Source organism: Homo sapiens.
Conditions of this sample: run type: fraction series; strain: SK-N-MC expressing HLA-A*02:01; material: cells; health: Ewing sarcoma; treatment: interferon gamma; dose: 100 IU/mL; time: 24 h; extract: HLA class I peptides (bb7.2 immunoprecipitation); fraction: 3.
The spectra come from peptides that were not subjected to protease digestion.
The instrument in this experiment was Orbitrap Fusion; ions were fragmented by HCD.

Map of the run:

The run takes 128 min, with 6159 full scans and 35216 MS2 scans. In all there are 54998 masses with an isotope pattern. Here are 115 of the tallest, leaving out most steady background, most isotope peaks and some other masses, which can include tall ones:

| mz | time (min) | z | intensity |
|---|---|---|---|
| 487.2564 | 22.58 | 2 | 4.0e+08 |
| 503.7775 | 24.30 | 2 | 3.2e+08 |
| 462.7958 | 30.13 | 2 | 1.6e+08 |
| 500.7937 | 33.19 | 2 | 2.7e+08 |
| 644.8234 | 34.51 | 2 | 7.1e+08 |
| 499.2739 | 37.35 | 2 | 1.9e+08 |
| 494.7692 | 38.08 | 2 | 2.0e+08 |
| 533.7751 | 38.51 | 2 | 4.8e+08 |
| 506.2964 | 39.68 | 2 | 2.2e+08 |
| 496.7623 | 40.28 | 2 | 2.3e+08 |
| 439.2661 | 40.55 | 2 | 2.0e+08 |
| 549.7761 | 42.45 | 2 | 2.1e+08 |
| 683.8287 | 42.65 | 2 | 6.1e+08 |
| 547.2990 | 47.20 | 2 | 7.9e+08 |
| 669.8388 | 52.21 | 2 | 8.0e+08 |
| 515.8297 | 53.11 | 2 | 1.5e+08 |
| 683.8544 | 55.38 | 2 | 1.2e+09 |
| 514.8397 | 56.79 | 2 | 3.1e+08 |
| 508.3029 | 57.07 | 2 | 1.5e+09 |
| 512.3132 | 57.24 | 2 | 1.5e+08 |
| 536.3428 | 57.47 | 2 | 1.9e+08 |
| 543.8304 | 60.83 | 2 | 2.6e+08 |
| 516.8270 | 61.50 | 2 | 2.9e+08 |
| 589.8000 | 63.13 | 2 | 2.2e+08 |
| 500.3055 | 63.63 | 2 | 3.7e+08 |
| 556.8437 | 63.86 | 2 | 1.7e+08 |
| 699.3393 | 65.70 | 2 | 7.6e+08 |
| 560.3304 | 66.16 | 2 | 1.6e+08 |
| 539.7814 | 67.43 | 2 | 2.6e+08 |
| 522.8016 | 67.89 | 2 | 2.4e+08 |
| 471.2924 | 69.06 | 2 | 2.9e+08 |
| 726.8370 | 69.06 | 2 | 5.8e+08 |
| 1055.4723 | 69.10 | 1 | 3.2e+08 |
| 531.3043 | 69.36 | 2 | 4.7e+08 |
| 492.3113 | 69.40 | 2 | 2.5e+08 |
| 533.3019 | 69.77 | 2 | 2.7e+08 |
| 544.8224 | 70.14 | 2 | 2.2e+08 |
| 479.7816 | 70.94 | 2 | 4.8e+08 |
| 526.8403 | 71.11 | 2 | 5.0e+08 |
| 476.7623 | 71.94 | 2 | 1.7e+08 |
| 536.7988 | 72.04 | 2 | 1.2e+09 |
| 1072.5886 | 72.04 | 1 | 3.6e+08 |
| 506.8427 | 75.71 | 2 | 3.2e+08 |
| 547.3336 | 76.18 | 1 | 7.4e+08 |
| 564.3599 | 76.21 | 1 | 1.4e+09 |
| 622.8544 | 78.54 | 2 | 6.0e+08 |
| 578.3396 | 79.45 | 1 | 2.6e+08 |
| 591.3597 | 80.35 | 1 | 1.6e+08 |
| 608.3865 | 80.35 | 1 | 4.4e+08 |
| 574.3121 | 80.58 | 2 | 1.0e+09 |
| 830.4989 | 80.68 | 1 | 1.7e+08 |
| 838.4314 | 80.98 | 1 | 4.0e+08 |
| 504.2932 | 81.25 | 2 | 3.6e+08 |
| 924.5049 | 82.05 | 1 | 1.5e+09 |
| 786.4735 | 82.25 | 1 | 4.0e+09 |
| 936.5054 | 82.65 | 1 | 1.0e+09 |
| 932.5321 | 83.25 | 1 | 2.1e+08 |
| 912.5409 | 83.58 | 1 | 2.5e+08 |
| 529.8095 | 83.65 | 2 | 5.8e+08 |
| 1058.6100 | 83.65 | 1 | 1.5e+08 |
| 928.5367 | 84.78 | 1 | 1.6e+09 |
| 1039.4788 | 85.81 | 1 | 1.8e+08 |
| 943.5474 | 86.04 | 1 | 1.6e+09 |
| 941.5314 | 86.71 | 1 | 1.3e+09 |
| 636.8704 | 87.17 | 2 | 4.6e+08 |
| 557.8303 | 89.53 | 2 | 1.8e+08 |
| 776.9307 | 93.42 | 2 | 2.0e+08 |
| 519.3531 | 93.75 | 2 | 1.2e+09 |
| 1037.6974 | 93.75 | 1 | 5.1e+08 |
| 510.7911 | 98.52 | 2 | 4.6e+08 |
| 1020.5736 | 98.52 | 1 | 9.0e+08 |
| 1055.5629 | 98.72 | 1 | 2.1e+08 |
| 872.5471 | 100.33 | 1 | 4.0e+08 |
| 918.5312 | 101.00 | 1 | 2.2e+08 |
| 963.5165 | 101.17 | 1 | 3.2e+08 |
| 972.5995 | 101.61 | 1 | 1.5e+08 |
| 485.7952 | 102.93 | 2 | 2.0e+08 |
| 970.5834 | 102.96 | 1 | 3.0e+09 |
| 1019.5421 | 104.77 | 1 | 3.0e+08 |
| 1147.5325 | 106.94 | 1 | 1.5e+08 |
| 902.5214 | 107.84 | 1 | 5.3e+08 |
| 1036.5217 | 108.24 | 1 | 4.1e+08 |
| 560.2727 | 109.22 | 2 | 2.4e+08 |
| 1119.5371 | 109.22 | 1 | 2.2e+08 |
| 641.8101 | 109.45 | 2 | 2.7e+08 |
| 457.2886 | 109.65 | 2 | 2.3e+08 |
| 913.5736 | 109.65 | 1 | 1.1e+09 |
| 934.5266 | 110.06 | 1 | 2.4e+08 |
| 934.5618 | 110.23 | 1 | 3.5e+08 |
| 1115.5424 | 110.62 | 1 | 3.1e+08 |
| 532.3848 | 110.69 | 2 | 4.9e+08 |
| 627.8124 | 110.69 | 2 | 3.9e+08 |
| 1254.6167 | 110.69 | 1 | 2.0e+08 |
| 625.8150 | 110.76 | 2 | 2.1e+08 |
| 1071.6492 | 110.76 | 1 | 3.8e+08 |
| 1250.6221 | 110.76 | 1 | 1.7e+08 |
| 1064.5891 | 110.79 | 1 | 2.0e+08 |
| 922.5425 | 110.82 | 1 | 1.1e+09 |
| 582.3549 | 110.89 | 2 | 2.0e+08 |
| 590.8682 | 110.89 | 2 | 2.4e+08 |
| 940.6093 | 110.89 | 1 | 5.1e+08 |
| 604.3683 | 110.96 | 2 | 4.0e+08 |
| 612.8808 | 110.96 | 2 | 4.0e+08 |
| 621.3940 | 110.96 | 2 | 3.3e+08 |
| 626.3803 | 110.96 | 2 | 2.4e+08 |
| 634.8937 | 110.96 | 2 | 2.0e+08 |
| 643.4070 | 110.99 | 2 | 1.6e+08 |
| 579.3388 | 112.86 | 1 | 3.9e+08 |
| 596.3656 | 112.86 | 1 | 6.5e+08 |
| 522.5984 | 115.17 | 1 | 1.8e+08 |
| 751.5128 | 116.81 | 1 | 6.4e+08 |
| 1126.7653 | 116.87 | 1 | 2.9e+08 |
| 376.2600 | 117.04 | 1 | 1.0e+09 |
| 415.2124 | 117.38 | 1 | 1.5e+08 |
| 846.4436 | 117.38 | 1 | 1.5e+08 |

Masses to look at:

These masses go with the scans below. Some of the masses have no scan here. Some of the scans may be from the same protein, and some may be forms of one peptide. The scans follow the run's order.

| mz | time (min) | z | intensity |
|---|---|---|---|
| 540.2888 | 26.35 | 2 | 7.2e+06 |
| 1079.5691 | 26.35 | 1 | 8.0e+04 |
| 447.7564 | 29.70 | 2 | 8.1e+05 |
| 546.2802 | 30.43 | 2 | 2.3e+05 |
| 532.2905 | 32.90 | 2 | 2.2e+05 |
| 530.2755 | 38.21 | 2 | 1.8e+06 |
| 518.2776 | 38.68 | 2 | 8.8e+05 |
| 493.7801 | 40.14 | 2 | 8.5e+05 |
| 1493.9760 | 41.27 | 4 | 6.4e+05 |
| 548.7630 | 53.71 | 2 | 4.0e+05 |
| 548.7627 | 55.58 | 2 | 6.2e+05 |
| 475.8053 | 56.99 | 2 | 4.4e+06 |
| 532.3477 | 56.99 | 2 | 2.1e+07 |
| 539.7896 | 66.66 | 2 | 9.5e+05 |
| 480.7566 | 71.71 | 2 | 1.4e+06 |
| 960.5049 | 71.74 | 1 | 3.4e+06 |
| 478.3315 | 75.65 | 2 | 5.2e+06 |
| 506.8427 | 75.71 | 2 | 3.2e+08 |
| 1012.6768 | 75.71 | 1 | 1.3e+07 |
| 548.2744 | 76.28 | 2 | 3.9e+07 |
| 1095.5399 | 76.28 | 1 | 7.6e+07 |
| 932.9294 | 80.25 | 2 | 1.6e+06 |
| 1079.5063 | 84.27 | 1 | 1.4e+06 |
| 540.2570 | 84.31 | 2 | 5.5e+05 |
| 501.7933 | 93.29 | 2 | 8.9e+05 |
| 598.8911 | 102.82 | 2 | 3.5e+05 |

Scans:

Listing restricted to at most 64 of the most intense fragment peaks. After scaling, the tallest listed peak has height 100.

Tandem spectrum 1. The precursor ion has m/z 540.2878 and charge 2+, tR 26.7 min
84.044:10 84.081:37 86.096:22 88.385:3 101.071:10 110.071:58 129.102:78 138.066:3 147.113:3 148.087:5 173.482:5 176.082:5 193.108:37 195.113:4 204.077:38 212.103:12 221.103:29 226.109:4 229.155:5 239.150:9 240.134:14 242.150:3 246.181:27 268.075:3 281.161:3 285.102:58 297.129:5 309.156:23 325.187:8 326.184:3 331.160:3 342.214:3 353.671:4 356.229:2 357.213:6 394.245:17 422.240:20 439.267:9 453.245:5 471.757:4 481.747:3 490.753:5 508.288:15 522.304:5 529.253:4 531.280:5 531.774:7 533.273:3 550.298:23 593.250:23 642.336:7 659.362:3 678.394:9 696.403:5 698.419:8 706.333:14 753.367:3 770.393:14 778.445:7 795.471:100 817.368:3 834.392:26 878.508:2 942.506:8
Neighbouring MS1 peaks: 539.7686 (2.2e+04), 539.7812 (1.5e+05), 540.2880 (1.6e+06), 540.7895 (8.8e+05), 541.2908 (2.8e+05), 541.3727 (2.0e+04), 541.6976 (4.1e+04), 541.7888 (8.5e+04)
Top candidate: HM[+15.9949]PPNLQKV [0.99]
Protein: DNA replication complex GINS protein SLD5 (GINS4, Q9BRT9)
Annotated peaks:
- 84.044: immonium Q-NH3
- 84.081: immonium K-NH3
- 86.096: immonium L/I
- 101.071: immonium Q
- 110.071: immonium H
- 195.113: int(PP)
- 212.103: int(PN)
- 221.103: b2-CH4SO
- 229.155: y2-NH3
- 242.150: int(LQ)
- 246.181: y2
- 285.102: b2
- 297.129: b5 2+
- 309.156: int(PPN)
- 325.187: int(PNL)
- 353.671: b6 2+
- 356.229: y3-H2O
- 357.213: y3-NH3
- 422.240: int(PPNL)
- 453.245: int(PNLQ)
- 471.757: y8 2+
- 481.747: b8 2+
- 508.288: p-CH4SO 2+
- 529.253: b5-CH4SO
- 531.280: p-H2O 2+
- 531.774: p-NH3 2+
- 550.298: int(PPNLQ)
- 593.250: b5
- 642.336: b6-CH4SO
- 678.394: int(PPNLQK)
- 698.419: y6
- 706.333: b6
- 770.393: b7-CH4SO
- 778.445: y7-NH3
- 795.471: y7
- 817.368: b7-NH3
- 834.392: b7
- 878.508: y8-CH4SO
- 942.506: y8

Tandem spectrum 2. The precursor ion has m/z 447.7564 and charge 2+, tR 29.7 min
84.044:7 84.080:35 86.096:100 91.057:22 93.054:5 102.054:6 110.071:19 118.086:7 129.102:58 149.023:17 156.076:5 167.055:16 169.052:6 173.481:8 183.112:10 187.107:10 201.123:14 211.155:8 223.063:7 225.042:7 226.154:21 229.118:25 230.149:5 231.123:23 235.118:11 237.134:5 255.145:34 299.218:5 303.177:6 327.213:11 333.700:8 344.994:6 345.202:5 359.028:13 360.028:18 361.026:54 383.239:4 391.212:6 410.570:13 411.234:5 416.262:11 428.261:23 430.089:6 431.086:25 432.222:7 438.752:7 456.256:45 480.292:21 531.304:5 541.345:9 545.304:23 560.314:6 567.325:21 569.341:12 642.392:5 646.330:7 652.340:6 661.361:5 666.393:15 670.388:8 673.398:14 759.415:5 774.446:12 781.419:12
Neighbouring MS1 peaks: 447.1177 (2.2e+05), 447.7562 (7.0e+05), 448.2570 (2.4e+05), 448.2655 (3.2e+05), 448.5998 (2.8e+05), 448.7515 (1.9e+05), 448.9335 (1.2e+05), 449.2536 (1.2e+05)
Top candidate: LDVSPKHV [0.75] or IDVSPKHV [0.20]
Mass alone cannot separate the I and L versions.
Protein: Serine/threonine-protein kinase VRK3 (VRK3, Q8IV63) (or a close relative)
Annotated peaks (best match):
- 84.080: immonium K-NH3
- 86.096: immonium L/I
- 110.071: immonium H
- 118.086: y1
- 201.123: a2
- 229.118: b2
- 237.134: y2-H2O
- 255.145: y2
- 333.700: y6 2+
- 383.239: y3
- 391.212: y7 2+
- 438.752: p-H2O 2+
- 480.292: y4
- 567.325: y5
- 666.393: y6
- 759.415: b7-H2O
- 781.419: y7

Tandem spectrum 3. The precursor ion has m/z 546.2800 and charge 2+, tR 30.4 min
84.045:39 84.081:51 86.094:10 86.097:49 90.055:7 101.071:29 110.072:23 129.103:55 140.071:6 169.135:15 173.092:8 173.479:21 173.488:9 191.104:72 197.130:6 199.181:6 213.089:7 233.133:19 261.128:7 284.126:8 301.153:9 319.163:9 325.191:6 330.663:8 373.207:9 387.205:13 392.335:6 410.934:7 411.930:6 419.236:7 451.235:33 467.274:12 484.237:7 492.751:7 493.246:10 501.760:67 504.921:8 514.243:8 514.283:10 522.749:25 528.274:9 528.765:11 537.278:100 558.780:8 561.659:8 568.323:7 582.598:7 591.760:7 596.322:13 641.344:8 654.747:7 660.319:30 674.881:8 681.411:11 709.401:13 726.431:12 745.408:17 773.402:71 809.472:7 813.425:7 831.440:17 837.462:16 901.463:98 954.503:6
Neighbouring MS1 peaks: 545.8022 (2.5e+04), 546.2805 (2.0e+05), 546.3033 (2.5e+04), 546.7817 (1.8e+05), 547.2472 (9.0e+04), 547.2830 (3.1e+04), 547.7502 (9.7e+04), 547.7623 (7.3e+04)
Top candidate: M[+15.9949]LNRELQTA [0.99]
Protein: Integrator complex subunit 1 (INTS1, Q8N201)
Annotated peaks:
- 84.045: immonium E-H2O
- 86.097: immonium L/I
- 90.055: y1
- 101.071: immonium Q
- 173.092: y2-H2O
- 191.104: y2
- 197.130: b2-CH4SO
- 233.133: a2
- 261.128: b2
- 301.153: y3-H2O
- 319.163: y3
- 330.663: b5 2+
- 387.205: b6 2+
- 451.235: b7 2+
- 467.274: b4-CH4SO
- 492.751: b8-H2O 2+
- 493.246: b8-NH3 2+
- 501.760: b8 2+
- 514.243: b4-NH3
- 514.283: p-CH4SO 2+
- 537.278: p-H2O 2+
- 596.322: b5-CH4SO
- 660.319: b5
- 709.401: b6-CH4SO
- 745.408: a6
- 773.402: b6
- 813.425: y7-H2O
- 831.440: y7
- 837.462: b7-CH4SO
- 901.463: b7

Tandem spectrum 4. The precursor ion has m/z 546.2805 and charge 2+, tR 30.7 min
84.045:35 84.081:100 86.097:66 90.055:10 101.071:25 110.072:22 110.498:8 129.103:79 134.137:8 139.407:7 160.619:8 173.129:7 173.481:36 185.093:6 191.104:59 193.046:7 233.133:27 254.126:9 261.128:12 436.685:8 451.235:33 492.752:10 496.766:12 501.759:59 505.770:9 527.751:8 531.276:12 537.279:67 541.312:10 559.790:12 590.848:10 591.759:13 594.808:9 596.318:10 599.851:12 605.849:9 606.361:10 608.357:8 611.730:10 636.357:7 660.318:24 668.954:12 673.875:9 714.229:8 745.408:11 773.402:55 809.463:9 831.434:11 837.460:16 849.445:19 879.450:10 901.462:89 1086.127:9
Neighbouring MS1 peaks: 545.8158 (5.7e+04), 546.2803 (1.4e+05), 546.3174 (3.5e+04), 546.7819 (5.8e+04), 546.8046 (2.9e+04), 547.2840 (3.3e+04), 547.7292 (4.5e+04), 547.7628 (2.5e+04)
The same precursor as scan 3 and at about the same time. Recurring here: scan 3's b5, b6, b7, b7 2+, b8 2+, y1, y2 and y7.
Top candidate: M[+15.9949]LNRELQTA [0.99]
Protein: Integrator complex subunit 1 (INTS1, Q8N201)
Annotated peaks:
- 84.045: immonium E-H2O
- 86.097: immonium L/I
- 90.055: y1
- 101.071: immonium Q
- 191.104: y2
- 233.133: a2
- 261.128: b2
- 451.235: b7 2+
- 492.752: b8-H2O 2+
- 501.759: b8 2+
- 531.276: b4
- 537.279: p-H2O 2+
- 596.318: b5-CH4SO
- 660.318: b5
- 745.408: a6
- 773.402: b6
- 831.434: y7
- 837.460: b7-CH4SO
- 901.462: b7

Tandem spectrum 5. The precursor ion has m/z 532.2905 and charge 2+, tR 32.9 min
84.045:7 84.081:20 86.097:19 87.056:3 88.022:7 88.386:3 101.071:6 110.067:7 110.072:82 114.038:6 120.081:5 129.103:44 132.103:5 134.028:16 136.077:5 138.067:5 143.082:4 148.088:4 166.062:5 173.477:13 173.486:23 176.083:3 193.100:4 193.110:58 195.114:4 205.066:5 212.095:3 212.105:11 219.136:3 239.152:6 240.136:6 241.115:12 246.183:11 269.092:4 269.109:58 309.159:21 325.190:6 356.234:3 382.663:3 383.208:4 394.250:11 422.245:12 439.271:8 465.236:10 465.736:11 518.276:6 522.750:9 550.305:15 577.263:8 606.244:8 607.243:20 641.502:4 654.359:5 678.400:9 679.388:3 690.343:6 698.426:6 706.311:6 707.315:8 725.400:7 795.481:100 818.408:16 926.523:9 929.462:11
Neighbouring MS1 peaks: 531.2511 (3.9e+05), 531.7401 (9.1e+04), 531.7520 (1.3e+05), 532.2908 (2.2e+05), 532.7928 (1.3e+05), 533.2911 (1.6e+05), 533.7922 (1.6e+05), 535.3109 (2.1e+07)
Relative to scan 1, this peptide measures about 15.99 Da lighter. Recurring here: scan 1's y2, y6 and y7. Moved by the same mass: scan 1's b2 to 269.109, b5 to 577.263, b6 to 690.343, b7 to 818.408, y8 to 926.523.
Top candidate: HMPPNLQKV [0.99]
Protein: DNA replication complex GINS protein SLD5 (GINS4, Q9BRT9)
Annotated peaks:
- 84.045: immonium Q-NH3
- 84.081: immonium K-NH3
- 86.097: immonium L/I
- 87.056: immonium N
- 101.071: immonium Q
- 110.072: immonium H
- 195.114: int(PP)
- 212.105: int(PN)
- 241.115: a2
- 246.183: y2
- 269.109: b2
- 309.159: int(PPN)
- 325.190: int(PNL)
- 356.234: y3-H2O
- 422.245: int(PPNL)
- 550.305: int(PPNLQ)
- 577.263: b5
- 678.400: int(PPNLQK)
- 690.343: b6
- 698.426: y6
- 795.481: y7
- 818.408: b7
- 926.523: y8

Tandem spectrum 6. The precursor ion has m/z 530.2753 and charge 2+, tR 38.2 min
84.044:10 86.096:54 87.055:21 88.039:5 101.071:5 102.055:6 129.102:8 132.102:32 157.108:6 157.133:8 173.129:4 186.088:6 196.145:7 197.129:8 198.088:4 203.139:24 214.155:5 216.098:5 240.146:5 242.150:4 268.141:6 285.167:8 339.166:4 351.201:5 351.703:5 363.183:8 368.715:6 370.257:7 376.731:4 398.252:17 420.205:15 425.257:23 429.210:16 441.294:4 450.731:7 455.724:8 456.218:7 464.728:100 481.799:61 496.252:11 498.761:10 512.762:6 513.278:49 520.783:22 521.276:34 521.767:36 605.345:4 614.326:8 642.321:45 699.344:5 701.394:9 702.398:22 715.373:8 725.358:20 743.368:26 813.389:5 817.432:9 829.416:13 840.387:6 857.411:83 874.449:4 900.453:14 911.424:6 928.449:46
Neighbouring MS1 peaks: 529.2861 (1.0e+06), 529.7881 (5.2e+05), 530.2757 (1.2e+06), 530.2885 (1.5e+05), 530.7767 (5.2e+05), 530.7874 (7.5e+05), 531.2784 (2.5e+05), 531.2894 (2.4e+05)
Top candidate: RQLDETNAL [0.99]
Protein: Rho-associated protein kinase 2 (ROCK2, O75116)
Annotated peaks:
- 84.044: immonium E-H2O
- 86.096: immonium L/I
- 87.055: immonium N
- 88.039: immonium D
- 101.071: immonium Q
- 102.055: immonium E
- 132.102: y1
- 186.088: int(NA)
- 198.088: int(TN-H2O)
- 203.139: y2
- 214.155: int(QL-CO)
- 216.098: int(TN)
- 242.150: int(QL)
- 268.141: b2-NH3
- 285.167: b2
- 363.183: b6-H2O 2+
- 370.257: a3
- 398.252: b3
- 420.205: b7-H2O 2+
- 429.210: b7 2+
- 455.724: b8-H2O 2+
- 456.218: b8-NH3 2+
- 464.728: b8 2+
- 496.252: b4-NH3
- 513.278: b4
- 521.767: p-NH3 2+
- 614.326: a5
- 642.321: b5
- 715.373: a6
- 725.358: b6-H2O
- 743.368: b6
- 829.416: a7
- 840.387: b7-NH3
- 857.411: b7
- 900.453: a8
- 911.424: b8-NH3
- 928.449: b8

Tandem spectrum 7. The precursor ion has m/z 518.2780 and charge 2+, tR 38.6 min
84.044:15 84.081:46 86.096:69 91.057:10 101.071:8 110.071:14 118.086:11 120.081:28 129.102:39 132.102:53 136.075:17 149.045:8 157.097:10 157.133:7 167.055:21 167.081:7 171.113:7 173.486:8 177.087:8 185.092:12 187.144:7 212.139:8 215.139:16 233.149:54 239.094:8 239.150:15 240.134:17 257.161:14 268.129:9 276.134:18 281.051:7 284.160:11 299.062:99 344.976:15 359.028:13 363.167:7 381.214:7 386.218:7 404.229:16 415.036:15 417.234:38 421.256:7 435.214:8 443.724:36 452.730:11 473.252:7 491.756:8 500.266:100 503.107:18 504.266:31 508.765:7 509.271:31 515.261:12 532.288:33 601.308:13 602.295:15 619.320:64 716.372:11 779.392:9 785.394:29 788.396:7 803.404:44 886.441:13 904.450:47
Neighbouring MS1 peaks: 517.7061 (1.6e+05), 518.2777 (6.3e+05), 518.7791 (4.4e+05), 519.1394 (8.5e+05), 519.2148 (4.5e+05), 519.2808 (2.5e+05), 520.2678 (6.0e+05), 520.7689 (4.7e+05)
Top candidate: KQFQSPSTL [0.99]
Protein: Zinc finger and BTB domain-containing protein 38 (ZBTB38, Q8NAP3)
Annotated peaks:
- 84.044: immonium Q-NH3
- 84.081: immonium K-NH3
- 86.096: immonium L/I
- 101.071: immonium Q
- 120.081: immonium F
- 132.102: y1
- 157.097: int(SP-CO)
- 167.081: int(SP-H2O)
- 185.092: int(SP)
- 215.139: y2-H2O
- 233.149: y2
- 239.150: b2-H2O
- 240.134: b2-NH3
- 257.161: b2
- 276.134: int(QF)
- 363.167: int(FQS)
- 386.218: b3-H2O
- 404.229: b3
- 417.234: y4
- 443.724: b8-H2O 2+
- 452.730: b8 2+
- 504.266: y5
- 509.271: p-H2O 2+
- 515.261: b4-NH3
- 532.288: b4
- 601.308: b5-H2O
- 602.295: b5-NH3
- 619.320: b5
- 716.372: b6
- 779.392: y7
- 785.394: b7-H2O
- 803.404: b7
- 886.441: b8-H2O
- 904.450: b8

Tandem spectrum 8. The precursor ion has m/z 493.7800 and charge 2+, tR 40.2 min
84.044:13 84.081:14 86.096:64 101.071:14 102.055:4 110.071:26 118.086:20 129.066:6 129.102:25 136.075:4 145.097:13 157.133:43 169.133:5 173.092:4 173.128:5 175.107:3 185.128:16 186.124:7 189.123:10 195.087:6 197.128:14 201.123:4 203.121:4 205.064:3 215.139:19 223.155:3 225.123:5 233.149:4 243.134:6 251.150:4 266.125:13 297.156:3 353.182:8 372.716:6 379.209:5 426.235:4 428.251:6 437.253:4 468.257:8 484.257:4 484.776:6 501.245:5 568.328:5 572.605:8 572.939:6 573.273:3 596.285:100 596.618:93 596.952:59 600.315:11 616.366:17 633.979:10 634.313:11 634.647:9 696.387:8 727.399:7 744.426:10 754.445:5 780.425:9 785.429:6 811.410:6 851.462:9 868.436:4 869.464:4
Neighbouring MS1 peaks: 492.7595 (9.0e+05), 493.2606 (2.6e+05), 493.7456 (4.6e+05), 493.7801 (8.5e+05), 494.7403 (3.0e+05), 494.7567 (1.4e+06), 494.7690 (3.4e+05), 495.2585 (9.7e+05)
Top candidate: EIQGKIEAV [0.95]
Protein: General transcription factor 3C polypeptide 4 (GTF3C4, Q9UKN8)
Annotated peaks:
- 84.044: immonium E-H2O
- 84.081: immonium K-NH3
- 86.096: immonium L/I
- 101.071: immonium Q
- 102.055: a1
- 118.086: y1
- 189.123: y2
- 215.139: a2
- 225.123: b2-H2O
- 243.134: b2
- 353.182: b3-H2O
- 372.716: y7 2+
- 426.235: b8-H2O 2+
- 428.251: int(GKIE)
- 484.776: p-H2O 2+
- 616.366: y6
- 727.399: y7-NH3
- 744.426: y7
- 780.425: b7-H2O
- 851.462: b8-H2O

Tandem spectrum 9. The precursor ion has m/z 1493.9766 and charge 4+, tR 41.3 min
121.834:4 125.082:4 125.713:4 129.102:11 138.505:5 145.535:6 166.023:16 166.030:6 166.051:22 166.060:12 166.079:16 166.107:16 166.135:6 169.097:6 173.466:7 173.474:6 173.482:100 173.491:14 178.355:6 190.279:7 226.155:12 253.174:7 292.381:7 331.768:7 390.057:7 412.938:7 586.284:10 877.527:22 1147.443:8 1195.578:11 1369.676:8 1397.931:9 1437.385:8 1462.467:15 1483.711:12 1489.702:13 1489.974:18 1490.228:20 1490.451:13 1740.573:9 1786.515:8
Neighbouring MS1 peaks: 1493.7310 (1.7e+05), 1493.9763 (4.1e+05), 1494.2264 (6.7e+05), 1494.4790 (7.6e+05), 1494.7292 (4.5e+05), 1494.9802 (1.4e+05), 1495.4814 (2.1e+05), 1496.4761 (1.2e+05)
Top candidate: no confident match

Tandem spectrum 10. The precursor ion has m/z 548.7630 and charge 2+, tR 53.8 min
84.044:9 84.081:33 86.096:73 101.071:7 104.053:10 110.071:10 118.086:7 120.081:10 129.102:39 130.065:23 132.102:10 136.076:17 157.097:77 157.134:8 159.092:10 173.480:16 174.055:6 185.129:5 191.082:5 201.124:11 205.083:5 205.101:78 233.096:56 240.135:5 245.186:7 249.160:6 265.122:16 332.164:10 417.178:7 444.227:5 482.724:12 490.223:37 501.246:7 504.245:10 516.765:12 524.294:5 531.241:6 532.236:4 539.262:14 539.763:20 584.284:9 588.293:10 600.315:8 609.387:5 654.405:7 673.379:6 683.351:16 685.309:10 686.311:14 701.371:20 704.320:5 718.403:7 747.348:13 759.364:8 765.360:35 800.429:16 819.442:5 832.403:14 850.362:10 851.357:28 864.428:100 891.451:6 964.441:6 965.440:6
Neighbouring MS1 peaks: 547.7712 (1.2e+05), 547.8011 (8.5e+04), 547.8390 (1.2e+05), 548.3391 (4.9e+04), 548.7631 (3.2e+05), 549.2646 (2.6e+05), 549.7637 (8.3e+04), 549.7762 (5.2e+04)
Top candidate: TMVKEGWM[+15.9949]V [0.95]
Protein: Serine/threonine-protein kinase D3 (PRKD3, O94806)
Annotated peaks:
- 84.044: immonium E-H2O
- 84.081: immonium K-NH3
- 104.053: immonium M
- 118.086: y1
- 159.092: immonium W
- 201.124: y2-CH4SO
- 205.101: a2
- 233.096: b2
- 265.122: y2
- 332.164: b3
- 444.227: y4-CH4SO
- 490.223: b8 2+
- 501.246: int(KEGW)
- 516.765: p-CH4SO 2+
- 539.763: p-H2O 2+
- 747.348: y6-H2O
- 765.360: y6
- 800.429: y7-CH4SO
- 832.403: b7
- 864.428: y7

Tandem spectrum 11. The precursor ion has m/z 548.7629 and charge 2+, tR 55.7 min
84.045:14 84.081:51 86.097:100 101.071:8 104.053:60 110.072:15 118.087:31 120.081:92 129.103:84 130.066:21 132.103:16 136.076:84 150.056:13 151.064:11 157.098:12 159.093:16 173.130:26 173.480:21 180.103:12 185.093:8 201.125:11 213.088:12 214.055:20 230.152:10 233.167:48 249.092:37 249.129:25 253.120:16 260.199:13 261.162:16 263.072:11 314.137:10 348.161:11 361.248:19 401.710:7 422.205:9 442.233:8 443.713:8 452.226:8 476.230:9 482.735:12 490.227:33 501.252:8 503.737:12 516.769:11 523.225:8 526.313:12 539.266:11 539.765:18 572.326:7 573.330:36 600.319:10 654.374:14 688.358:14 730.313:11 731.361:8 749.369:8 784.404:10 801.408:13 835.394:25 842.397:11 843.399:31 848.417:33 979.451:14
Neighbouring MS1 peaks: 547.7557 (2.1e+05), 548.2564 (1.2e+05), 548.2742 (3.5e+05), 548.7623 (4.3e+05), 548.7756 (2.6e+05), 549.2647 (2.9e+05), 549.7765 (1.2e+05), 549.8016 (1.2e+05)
Top candidate: TVM[+15.9949]KEGWMV [0.45] or TM[+15.9949]VKEGWMV [0.15] or anything else [0.40]
The fragments do not clearly separate these candidates.
Annotated peaks (best match):
- 84.045: immonium E-H2O
- 84.081: immonium K-NH3
- 104.053: immonium M
- 118.087: y1
- 159.093: immonium W
- 173.130: a2
- 201.125: b2
- 249.129: y2
- 348.161: b3
- 490.227: b8 2+
- 516.769: p-CH4SO 2+
- 539.765: p-H2O 2+
- 731.361: y6-H2O
- 749.369: y6
- 784.404: b7-CH4SO
- 979.451: b8

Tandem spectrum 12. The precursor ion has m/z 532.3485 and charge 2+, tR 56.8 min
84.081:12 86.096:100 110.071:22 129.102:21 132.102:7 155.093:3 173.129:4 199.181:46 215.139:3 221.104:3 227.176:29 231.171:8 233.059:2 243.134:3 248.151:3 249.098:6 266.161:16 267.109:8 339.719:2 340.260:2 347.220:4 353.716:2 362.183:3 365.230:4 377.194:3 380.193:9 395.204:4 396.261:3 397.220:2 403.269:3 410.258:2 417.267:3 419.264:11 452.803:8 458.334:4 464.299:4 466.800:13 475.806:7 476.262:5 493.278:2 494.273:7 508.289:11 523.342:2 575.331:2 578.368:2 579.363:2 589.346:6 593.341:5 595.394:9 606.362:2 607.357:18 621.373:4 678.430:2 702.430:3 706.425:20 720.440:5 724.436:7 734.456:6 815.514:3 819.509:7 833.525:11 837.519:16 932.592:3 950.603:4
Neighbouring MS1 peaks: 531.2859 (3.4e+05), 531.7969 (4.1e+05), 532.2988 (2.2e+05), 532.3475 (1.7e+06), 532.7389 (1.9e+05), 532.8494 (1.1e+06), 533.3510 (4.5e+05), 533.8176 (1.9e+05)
Top candidate: ILLEHKVVL [0.99]
Protein: MAP kinase-activating death domain protein (MADD, Q8WXG6)
Annotated peaks:
- 84.081: immonium K-NH3
- 86.096: immonium L/I
- 110.071: immonium H
- 132.102: y1
- 199.181: a2
- 215.139: int(LE-CO)
- 227.176: b2
- 231.171: y2
- 243.134: int(LE)
- 249.098: int(EH-H2O)
- 266.161: int(HK)
- 267.109: int(EH)
- 340.260: b3
- 353.716: y6-H2O 2+
- 362.183: int(LEH-H2O)
- 365.230: int(HKV)
- 377.194: int(EHK-H2O)
- 380.193: int(LEH)
- 395.204: int(EHK)
- 410.258: y7-H2O 2+
- 417.267: b7 2+
- 419.264: y7 2+
- 458.334: y4
- 464.299: int(HKVV)
- 466.800: b8 2+
- 475.806: y8 2+
- 493.278: int(LLEH)
- 494.273: int(EHKV)
- 508.289: int(LEHK)
- 523.342: p-H2O 2+
- 578.368: y5-NH3
- 595.394: y5
- 606.362: b5
- 706.425: y6-H2O
- 724.436: y6
- 734.456: b6
- 815.514: b7-H2O
- 819.509: y7-H2O
- 833.525: b7
- 837.519: y7
- 932.592: b8
- 950.603: y8

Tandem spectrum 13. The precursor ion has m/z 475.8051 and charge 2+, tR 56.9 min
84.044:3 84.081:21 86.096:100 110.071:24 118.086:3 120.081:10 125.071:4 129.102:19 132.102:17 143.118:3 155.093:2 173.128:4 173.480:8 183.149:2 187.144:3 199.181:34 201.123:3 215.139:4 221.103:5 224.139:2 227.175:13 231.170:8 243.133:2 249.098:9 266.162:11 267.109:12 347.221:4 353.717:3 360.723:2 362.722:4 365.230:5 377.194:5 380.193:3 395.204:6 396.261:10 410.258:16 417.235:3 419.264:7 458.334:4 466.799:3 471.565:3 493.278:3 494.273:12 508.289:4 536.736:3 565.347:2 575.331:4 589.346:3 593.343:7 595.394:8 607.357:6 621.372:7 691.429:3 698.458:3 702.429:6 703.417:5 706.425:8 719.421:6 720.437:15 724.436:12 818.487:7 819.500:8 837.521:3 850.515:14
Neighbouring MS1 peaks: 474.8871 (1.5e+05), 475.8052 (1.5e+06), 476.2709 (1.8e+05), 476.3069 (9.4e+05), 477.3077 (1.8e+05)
Against scan 12, the neutral mass is about 113.09 Da lighter. Shared peaks include that scan's b2, y1, y2, y4, y5, y6, y7 and y7 2+. Moved by the same mass, divided by the ion's charge: scan 12's b5 to 493.278 (b4 here), b6 to 621.372 (b5 here), b7 to 720.437 (b6 here), b7 2+ to 360.723 (b6 2+ here), b8 to 819.500 (b7 here).
Top candidate: LLEHKVVL [0.99]
Protein: MAP kinase-activating death domain protein (MADD, Q8WXG6)
Annotated peaks:
- 84.044: immonium E-H2O
- 84.081: immonium K-NH3
- 86.096: immonium L/I
- 110.071: immonium H
- 132.102: y1
- 199.181: a2
- 215.139: int(LE-CO)
- 227.175: b2
- 231.170: y2
- 243.133: int(LE)
- 249.098: int(EH-H2O)
- 266.162: int(HK)
- 267.109: int(EH)
- 353.717: y6-H2O 2+
- 360.723: b6 2+
- 362.722: y6 2+
- 365.230: int(HKV)
- 377.194: int(EHK-H2O)
- 380.193: int(LEH)
- 395.204: int(EHK)
- 410.258: b7 2+
- 419.264: y7 2+
- 458.334: y4
- 466.799: p-H2O 2+
- 493.278: b4
- 494.273: int(EHKV)
- 508.289: int(LEHK)
- 595.394: y5
- 621.372: b5
- 702.429: b6-H2O
- 703.417: b6-NH3
- 706.425: y6-H2O
- 720.437: b6
- 724.436: y6
- 819.500: b7
- 837.521: y7

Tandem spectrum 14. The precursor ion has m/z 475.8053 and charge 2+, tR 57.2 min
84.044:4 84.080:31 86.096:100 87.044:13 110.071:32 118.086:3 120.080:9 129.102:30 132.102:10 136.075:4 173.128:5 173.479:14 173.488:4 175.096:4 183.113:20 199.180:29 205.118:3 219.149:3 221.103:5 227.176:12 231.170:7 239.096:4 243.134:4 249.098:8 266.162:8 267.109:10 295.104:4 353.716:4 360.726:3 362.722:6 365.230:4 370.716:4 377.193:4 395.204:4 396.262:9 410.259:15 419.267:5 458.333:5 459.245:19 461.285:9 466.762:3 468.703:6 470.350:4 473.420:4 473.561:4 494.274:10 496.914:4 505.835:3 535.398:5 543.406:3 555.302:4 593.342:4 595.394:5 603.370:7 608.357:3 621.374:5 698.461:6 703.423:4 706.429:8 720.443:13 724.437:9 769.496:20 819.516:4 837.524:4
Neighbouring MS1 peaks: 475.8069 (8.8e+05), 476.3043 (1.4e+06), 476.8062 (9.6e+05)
Same precursor as scan 13 and at about the same time. Shared peaks include that scan's y1, y2, y4, y5, y6, y6 2+, y7 and y7 2+.
Top candidate: LLEHKVVL [0.99]
Protein: MAP kinase-activating death domain protein (MADD, Q8WXG6)
Annotated peaks:
- 84.044: immonium E-H2O
- 84.080: immonium K-NH3
- 86.096: immonium L/I
- 110.071: immonium H
- 132.102: y1
- 199.180: a2
- 227.176: b2
- 231.170: y2
- 243.134: int(LE)
- 249.098: int(EH-H2O)
- 266.162: int(HK)
- 267.109: int(EH)
- 353.716: y6-H2O 2+
- 360.726: b6 2+
- 362.722: y6 2+
- 365.230: int(HKV)
- 377.193: int(EHK-H2O)
- 395.204: int(EHK)
- 410.259: b7 2+
- 419.267: y7 2+
- 458.333: y4
- 494.274: int(EHKV)
- 595.394: y5
- 603.370: b5-H2O
- 621.374: b5
- 703.423: b6-NH3
- 706.429: y6-H2O
- 720.443: b6
- 724.437: y6
- 819.516: b7
- 837.524: y7

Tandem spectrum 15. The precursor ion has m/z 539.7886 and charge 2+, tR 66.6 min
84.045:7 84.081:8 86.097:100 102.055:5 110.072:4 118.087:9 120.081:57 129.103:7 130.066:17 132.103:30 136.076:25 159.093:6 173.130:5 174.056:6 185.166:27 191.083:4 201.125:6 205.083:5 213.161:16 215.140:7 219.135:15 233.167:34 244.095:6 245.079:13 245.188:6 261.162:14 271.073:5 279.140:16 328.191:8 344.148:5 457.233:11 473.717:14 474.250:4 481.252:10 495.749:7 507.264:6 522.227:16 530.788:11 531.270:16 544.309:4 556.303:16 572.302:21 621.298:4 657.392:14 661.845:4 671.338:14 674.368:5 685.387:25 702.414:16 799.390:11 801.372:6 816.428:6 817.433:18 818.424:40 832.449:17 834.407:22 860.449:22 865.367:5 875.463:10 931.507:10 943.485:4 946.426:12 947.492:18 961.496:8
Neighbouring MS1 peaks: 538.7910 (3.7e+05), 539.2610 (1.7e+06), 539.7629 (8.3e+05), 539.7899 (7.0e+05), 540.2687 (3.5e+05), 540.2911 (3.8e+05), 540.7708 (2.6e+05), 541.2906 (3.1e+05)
Top candidate: FLAREGWTV [0.99]
Protein: Paraneoplastic antigen Ma1 (PNMA1, Q8ND90)
Annotated peaks:
- 84.045: immonium E-H2O
- 86.097: immonium L/I
- 102.055: immonium E
- 118.087: y1
- 120.081: immonium F
- 159.093: immonium W
- 201.125: y2-H2O
- 219.135: y2
- 233.167: a2
- 261.162: b2
- 481.252: b8 2+
- 530.788: p-H2O 2+
- 674.368: b6
- 818.424: y7
- 832.449: a7
- 860.449: b7
- 931.507: y8
- 943.485: b8-H2O
- 961.496: b8
Likely interfering peptide: VLDEVDQM[+15.9949]L [z=2] - y1 132.103, b2 213.161, y2 279.140, b3 328.191, b4 457.233, y4 522.227, b5 556.303, y5 621.298, b7 799.390, y7 865.367, b8 946.426

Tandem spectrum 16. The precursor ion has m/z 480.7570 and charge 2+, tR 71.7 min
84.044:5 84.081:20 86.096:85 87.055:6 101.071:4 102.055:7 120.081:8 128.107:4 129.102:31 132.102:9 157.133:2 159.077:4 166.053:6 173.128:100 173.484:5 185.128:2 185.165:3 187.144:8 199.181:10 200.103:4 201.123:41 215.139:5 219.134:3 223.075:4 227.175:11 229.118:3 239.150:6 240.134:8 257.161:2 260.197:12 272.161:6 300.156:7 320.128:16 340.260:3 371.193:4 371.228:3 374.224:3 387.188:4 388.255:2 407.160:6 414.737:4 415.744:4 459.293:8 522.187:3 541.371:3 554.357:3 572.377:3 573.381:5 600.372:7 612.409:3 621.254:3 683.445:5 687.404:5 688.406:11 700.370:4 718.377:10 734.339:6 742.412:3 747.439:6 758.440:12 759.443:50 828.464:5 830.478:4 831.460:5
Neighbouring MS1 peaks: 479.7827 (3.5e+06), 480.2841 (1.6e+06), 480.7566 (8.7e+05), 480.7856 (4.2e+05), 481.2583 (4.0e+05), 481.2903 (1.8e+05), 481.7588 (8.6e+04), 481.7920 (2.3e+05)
Top candidate: ILLVDSPGM[+15.9949] [0.99]
Protein: General transcription factor 3C polypeptide 4 (GTF3C4, Q9UKN8)
Annotated peaks:
- 86.096: immonium L/I
- 102.055: y1-CH4SO
- 159.077: y2-CH4SO
- 166.053: y1
- 199.181: a2
- 223.075: y2
- 227.175: b2
- 320.128: y3
- 340.260: b3
- 407.160: y4
- 522.187: y5
- 554.357: b5
- 621.254: y6
- 734.339: y7
Likely interfering peptide: SLADIAQKL [z=2] - y1 132.102, b2 201.123, y2 260.197, b3 272.161, b4 387.188, y3 388.255, y4 459.293, y5 572.377, y6 687.404, y7 758.440

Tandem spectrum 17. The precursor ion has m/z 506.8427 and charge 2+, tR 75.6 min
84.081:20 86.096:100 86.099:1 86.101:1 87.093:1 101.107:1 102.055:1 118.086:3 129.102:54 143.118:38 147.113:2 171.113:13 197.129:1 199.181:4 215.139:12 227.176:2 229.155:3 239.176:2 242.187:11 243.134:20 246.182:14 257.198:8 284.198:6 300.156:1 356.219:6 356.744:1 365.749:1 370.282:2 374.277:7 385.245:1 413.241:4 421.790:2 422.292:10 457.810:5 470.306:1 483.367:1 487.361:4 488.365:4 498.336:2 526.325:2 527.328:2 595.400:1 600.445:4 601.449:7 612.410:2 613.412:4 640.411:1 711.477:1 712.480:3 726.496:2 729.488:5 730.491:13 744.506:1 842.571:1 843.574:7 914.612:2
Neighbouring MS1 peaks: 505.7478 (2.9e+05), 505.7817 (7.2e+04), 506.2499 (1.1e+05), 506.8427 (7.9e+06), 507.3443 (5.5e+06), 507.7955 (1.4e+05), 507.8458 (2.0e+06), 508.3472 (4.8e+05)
Top candidate: GLIEILKKV [0.99]
Protein: Programmed cell death protein 5 (PDCD5, O14737)
Annotated peaks:
- 84.081: immonium K-NH3
- 86.096: immonium L/I
- 101.107: immonium K
- 102.055: immonium E
- 118.086: y1
- 143.118: a2
- 171.113: b2
- 199.181: int(LI-CO)
- 215.139: int(IE-CO)
- 227.176: int(LI)
- 229.155: y2-NH3
- 242.187: int(LK)
- 243.134: int(IE)
- 246.182: y2
- 257.198: int(KK)
- 284.198: b3
- 356.219: int(LIE)
- 370.282: int(LKK)
- 374.277: y3
- 385.245: a4
- 413.241: b4
- 421.790: y7 2+
- 483.367: int(ILKK)
- 487.361: y4
- 526.325: b5
- 600.445: y5
- 711.477: y6-H2O
- 729.488: y6
- 842.571: y7

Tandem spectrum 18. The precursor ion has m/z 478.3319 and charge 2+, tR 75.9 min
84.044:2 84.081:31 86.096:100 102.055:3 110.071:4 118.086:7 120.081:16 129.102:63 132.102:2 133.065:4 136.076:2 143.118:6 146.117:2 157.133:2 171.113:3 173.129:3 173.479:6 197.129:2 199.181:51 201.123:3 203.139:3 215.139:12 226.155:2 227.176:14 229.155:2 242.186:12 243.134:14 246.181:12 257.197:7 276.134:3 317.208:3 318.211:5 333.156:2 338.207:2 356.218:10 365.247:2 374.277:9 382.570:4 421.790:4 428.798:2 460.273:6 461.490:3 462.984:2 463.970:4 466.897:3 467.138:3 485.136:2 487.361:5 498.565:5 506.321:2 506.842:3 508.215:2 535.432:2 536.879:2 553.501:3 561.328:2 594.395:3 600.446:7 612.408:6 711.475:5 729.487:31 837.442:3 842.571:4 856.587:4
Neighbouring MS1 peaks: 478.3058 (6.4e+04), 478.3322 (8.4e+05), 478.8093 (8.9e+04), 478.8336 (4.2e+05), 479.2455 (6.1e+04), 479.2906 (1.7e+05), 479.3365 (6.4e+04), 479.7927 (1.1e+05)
Relative to scan 17, the neutral mass is about 57.02 Da lighter. The peaks in common include scan 17's y1, y2, y3, y4, y5, y6, y7 and y7 2+. Shifted by that mass: scan 17's b3 to 227.176 (b2 here), b4 to 356.218 (b3 here).
Top candidate: LIEILKKV [0.99]
Protein: Programmed cell death protein 5 (PDCD5, O14737)
Annotated peaks:
- 84.044: immonium E-H2O
- 84.081: immonium K-NH3
- 86.096: immonium L/I
- 102.055: immonium E
- 118.086: y1
- 199.181: a2
- 215.139: int(IE-CO)
- 227.176: b2
- 229.155: y2-NH3
- 242.186: int(LK)
- 243.134: int(IE)
- 246.181: y2
- 257.197: int(KK)
- 338.207: b3-H2O
- 356.218: b3
- 365.247: y6 2+
- 374.277: y3
- 421.790: y7 2+
- 487.361: y4
- 600.446: y5
- 711.475: y6-H2O
- 729.487: y6
- 842.571: y7

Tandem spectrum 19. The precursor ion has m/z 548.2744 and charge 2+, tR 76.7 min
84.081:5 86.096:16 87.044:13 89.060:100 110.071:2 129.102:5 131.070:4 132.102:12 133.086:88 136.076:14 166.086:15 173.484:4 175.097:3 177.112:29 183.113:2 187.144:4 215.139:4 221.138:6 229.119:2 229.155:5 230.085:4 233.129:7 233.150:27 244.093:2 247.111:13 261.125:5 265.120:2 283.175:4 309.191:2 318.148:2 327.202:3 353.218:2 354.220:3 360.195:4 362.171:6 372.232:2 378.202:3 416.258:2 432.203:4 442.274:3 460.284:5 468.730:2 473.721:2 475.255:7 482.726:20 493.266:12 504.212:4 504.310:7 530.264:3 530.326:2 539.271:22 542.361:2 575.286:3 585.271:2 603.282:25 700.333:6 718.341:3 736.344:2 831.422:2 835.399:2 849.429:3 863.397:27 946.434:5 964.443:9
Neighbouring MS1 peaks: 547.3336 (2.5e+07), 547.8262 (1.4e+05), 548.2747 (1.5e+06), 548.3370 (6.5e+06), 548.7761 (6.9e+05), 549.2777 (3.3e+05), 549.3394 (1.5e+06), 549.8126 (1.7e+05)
Top candidate: VM[+15.9949]IGGEPYTL [0.99]
Protein: Cell division control protein 42 homolog (CDC42, P60953)
Annotated peaks:
- 86.096: immonium L/I
- 132.102: y1
- 136.076: immonium Y
- 183.113: b2-CH4SO
- 215.139: y2-H2O
- 233.150: y2
- 244.093: int(GGE)
- 247.111: b2
- 318.148: int(M[+15.9949]IG)
- 353.218: b4-CH4SO
- 360.195: b3
- 362.171: int(PYT)
- 378.202: y3-H2O
- 475.255: y4-H2O
- 493.266: y4
- 539.271: p-H2O 2+
- 575.286: a6
- 585.271: b6-H2O
- 603.282: b6
- 700.333: b7
- 718.341: y7-H2O
- 736.344: y7
- 831.422: y8-H2O
- 835.399: a8
- 849.429: y8
- 863.397: b8
- 946.434: b9-H2O
- 964.443: b9

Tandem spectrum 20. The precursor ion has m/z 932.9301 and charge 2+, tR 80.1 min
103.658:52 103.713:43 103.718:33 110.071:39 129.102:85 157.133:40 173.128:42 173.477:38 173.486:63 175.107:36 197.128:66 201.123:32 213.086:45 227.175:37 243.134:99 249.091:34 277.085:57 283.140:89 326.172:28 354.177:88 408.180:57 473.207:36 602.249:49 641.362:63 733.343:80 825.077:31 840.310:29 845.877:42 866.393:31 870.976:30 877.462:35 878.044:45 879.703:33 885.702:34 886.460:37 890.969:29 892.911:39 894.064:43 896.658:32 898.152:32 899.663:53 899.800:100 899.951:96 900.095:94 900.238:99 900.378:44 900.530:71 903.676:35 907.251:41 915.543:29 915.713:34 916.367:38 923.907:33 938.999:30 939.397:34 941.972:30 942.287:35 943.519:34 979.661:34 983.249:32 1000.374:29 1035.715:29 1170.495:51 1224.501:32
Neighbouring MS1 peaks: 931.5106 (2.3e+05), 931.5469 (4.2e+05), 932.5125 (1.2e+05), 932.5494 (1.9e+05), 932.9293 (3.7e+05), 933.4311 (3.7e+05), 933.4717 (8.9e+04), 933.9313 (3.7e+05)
Top candidate: unassigned

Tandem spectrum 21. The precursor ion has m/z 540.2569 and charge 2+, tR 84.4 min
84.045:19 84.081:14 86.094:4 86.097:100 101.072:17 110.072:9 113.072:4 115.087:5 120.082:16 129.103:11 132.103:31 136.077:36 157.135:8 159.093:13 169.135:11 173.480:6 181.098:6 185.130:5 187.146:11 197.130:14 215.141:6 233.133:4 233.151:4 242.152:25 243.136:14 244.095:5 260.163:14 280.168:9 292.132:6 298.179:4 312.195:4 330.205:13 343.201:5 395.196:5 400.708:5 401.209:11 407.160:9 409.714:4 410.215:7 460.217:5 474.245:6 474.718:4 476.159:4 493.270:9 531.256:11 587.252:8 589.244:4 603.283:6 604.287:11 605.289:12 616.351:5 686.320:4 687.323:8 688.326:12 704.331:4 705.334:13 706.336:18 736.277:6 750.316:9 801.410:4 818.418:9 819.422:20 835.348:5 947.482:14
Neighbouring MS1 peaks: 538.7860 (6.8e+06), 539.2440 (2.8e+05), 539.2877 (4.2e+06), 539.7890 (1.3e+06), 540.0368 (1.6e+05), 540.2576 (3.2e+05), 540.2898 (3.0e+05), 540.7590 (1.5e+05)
Top candidate: AAWEEYPTL [0.99]
Protein: Integrator complex subunit 1 (INTS1, Q8N201)
Annotated peaks:
- 84.045: immonium E-H2O
- 86.097: immonium L/I
- 115.087: a2
- 132.103: y1
- 136.077: immonium Y
- 159.093: immonium W
- 215.141: y2-H2O
- 233.151: y2
- 312.195: y3-H2O
- 330.205: y3
- 493.270: y4
- 531.256: p-H2O 2+
- 587.252: b5
- 750.316: b6

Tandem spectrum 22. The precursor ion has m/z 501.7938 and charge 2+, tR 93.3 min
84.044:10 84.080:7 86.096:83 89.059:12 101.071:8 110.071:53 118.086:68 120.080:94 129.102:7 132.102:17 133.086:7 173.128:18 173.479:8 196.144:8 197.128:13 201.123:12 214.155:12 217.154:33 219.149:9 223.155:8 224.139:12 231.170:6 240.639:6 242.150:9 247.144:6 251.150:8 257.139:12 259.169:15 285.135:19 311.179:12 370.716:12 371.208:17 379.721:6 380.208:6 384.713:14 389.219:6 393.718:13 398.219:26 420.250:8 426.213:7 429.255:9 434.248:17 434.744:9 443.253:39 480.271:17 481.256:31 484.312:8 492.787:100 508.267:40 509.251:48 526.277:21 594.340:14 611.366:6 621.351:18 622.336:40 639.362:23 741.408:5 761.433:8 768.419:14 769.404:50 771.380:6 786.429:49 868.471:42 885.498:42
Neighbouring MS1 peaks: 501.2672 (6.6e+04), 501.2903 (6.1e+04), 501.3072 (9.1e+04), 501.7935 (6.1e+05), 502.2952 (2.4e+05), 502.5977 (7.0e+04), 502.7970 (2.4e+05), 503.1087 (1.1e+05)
Top candidate: QLFHIFVV [0.99]
Protein: Adiponectin receptor protein 2 (ADIPOR2, Q86V24)
Annotated peaks:
- 84.044: immonium Q-NH3
- 86.096: immonium L/I
- 101.071: a1
- 110.071: immonium H
- 118.086: y1
- 120.080: immonium F
- 214.155: a2
- 217.154: y2
- 219.149: int(FV-CO)
- 223.155: int(HI-CO)
- 224.139: b2-H2O
- 242.150: b2
- 247.144: int(FV)
- 251.150: int(HI)
- 257.139: int(FH-CO)
- 285.135: int(FH)
- 311.179: b5-H2O 2+
- 371.208: b3-H2O
- 384.713: b6-H2O 2+
- 389.219: b3
- 393.718: b6 2+
- 398.219: int(LFH)
- 434.248: b7-H2O 2+
- 434.744: b7-NH3 2+
- 443.253: b7 2+
- 492.787: p-H2O 2+
- 508.267: b4-H2O
- 509.251: b4-NH3
- 526.277: b4
- 611.366: a5
- 621.351: b5-H2O
- 622.336: b5-NH3
- 639.362: b5
- 761.433: y6
- 768.419: b6-H2O
- 769.404: b6-NH3
- 786.429: b6
- 868.471: b7-NH3
- 885.498: b7

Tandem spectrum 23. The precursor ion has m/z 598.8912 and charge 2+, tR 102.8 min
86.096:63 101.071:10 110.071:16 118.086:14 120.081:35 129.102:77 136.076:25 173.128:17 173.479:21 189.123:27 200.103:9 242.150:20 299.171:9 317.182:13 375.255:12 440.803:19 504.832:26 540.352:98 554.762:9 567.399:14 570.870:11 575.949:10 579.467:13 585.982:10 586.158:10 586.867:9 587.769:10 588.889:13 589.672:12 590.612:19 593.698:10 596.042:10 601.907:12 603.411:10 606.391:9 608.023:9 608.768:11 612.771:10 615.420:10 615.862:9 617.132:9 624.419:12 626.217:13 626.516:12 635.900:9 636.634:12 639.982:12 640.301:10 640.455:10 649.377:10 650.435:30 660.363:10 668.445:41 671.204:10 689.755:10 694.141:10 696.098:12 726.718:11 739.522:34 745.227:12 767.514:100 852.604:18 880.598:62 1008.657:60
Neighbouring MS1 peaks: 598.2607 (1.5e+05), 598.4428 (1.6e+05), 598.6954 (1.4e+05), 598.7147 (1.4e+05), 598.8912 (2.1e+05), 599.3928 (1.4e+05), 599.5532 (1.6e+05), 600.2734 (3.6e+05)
Top candidate: RLLLATVLQAV [0.99]
Protein: Selenoprotein F (SELENOF, O60613)
Annotated peaks:
- 86.096: immonium L/I
- 101.071: immonium Q
- 118.086: y1
- 189.123: y2
- 200.103: int(QA)
- 242.150: int(LQ)
- 299.171: y3-H2O
- 317.182: y3
- 375.255: b7-H2O 2+
- 440.803: b8 2+
- 504.832: b9 2+
- 540.352: b10 2+
- 567.399: b5
- 640.455: a6
- 650.435: b6-H2O
- 668.445: b6
- 739.522: a7
- 767.514: b7
- 852.604: a8
- 880.598: b8
- 1008.657: b9

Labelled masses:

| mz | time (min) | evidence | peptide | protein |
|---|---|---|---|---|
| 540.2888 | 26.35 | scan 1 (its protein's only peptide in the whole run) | HM[+15.9949]PPNLQKV | GINS4 (rests on one peptide) |
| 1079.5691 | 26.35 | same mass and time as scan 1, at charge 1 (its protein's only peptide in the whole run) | HM[+15.9949]PPNLQKV | GINS4 (rests on one peptide) |
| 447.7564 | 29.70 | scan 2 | LDVSPKHV (I or L uncertain) | VRK3 (or a close relative) |
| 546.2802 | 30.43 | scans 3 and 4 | M[+15.9949]LNRELQTA | INTS1 |
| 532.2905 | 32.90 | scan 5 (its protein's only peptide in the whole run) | HMPPNLQKV | GINS4 (rests on one peptide) |
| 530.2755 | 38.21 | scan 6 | RQLDETNAL | ROCK2 |
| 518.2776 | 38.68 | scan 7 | KQFQSPSTL | ZBTB38 |
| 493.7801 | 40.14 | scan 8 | EIQGKIEAV | GTF3C4 |
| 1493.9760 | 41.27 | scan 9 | no label | - |
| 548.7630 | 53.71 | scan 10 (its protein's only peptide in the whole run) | TMVKEGWM[+15.9949]V | PRKD3 (rests on one peptide) |
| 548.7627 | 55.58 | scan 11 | TVM[+15.9949]KEGWMV (only a guess) | - |
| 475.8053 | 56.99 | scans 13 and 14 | LLEHKVVL | MADD |
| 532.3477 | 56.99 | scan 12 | ILLEHKVVL | MADD |
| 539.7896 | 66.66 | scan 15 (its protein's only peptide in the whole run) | FLAREGWTV | PNMA1 (rests on one peptide) |
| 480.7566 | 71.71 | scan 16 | ILLVDSPGM[+15.9949] | GTF3C4 |
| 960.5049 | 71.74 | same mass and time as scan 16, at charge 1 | ILLVDSPGM[+15.9949] | GTF3C4 |
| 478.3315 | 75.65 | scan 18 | LIEILKKV | PDCD5 |
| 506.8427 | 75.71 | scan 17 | GLIEILKKV | PDCD5 |
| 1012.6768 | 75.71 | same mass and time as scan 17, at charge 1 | GLIEILKKV | PDCD5 |
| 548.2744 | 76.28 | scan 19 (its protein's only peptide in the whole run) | VM[+15.9949]IGGEPYTL | CDC42 (rests on one peptide) |
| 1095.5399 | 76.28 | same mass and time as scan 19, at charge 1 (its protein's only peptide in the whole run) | VM[+15.9949]IGGEPYTL | CDC42 (rests on one peptide) |
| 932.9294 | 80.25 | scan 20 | no label | - |
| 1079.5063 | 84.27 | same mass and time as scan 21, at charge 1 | AAWEEYPTL | INTS1 |
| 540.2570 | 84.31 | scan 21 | AAWEEYPTL | INTS1 |
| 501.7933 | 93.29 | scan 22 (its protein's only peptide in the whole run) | QLFHIFVV | ADIPOR2 (rests on one peptide) |
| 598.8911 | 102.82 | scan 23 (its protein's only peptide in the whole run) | RLLLATVLQAV | SELENOF (rests on one peptide) |

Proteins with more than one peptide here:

- Scans 3, 4 and 21: 2 peptides of Integrator complex subunit 1 (INTS1, Q8N201). These scans cover residues 755-763 and 791-799 of its 2190 residues.
- Scans 8 and 16: 2 peptides of General transcription factor 3C polypeptide 4 (GTF3C4, Q9UKN8). These scans cover residues 606-614 and 671-679 of its 822 residues.
- Scans 12, 13 and 14: 2 peptides of MAP kinase-activating death domain protein (MADD, Q8WXG6). These scans cover residues 316-324 of its 1647 residues.
- Scans 17 and 18: 2 peptides of Programmed cell death protein 5 (PDCD5, O14737). These scans cover residues 91-99 of its 125 residues.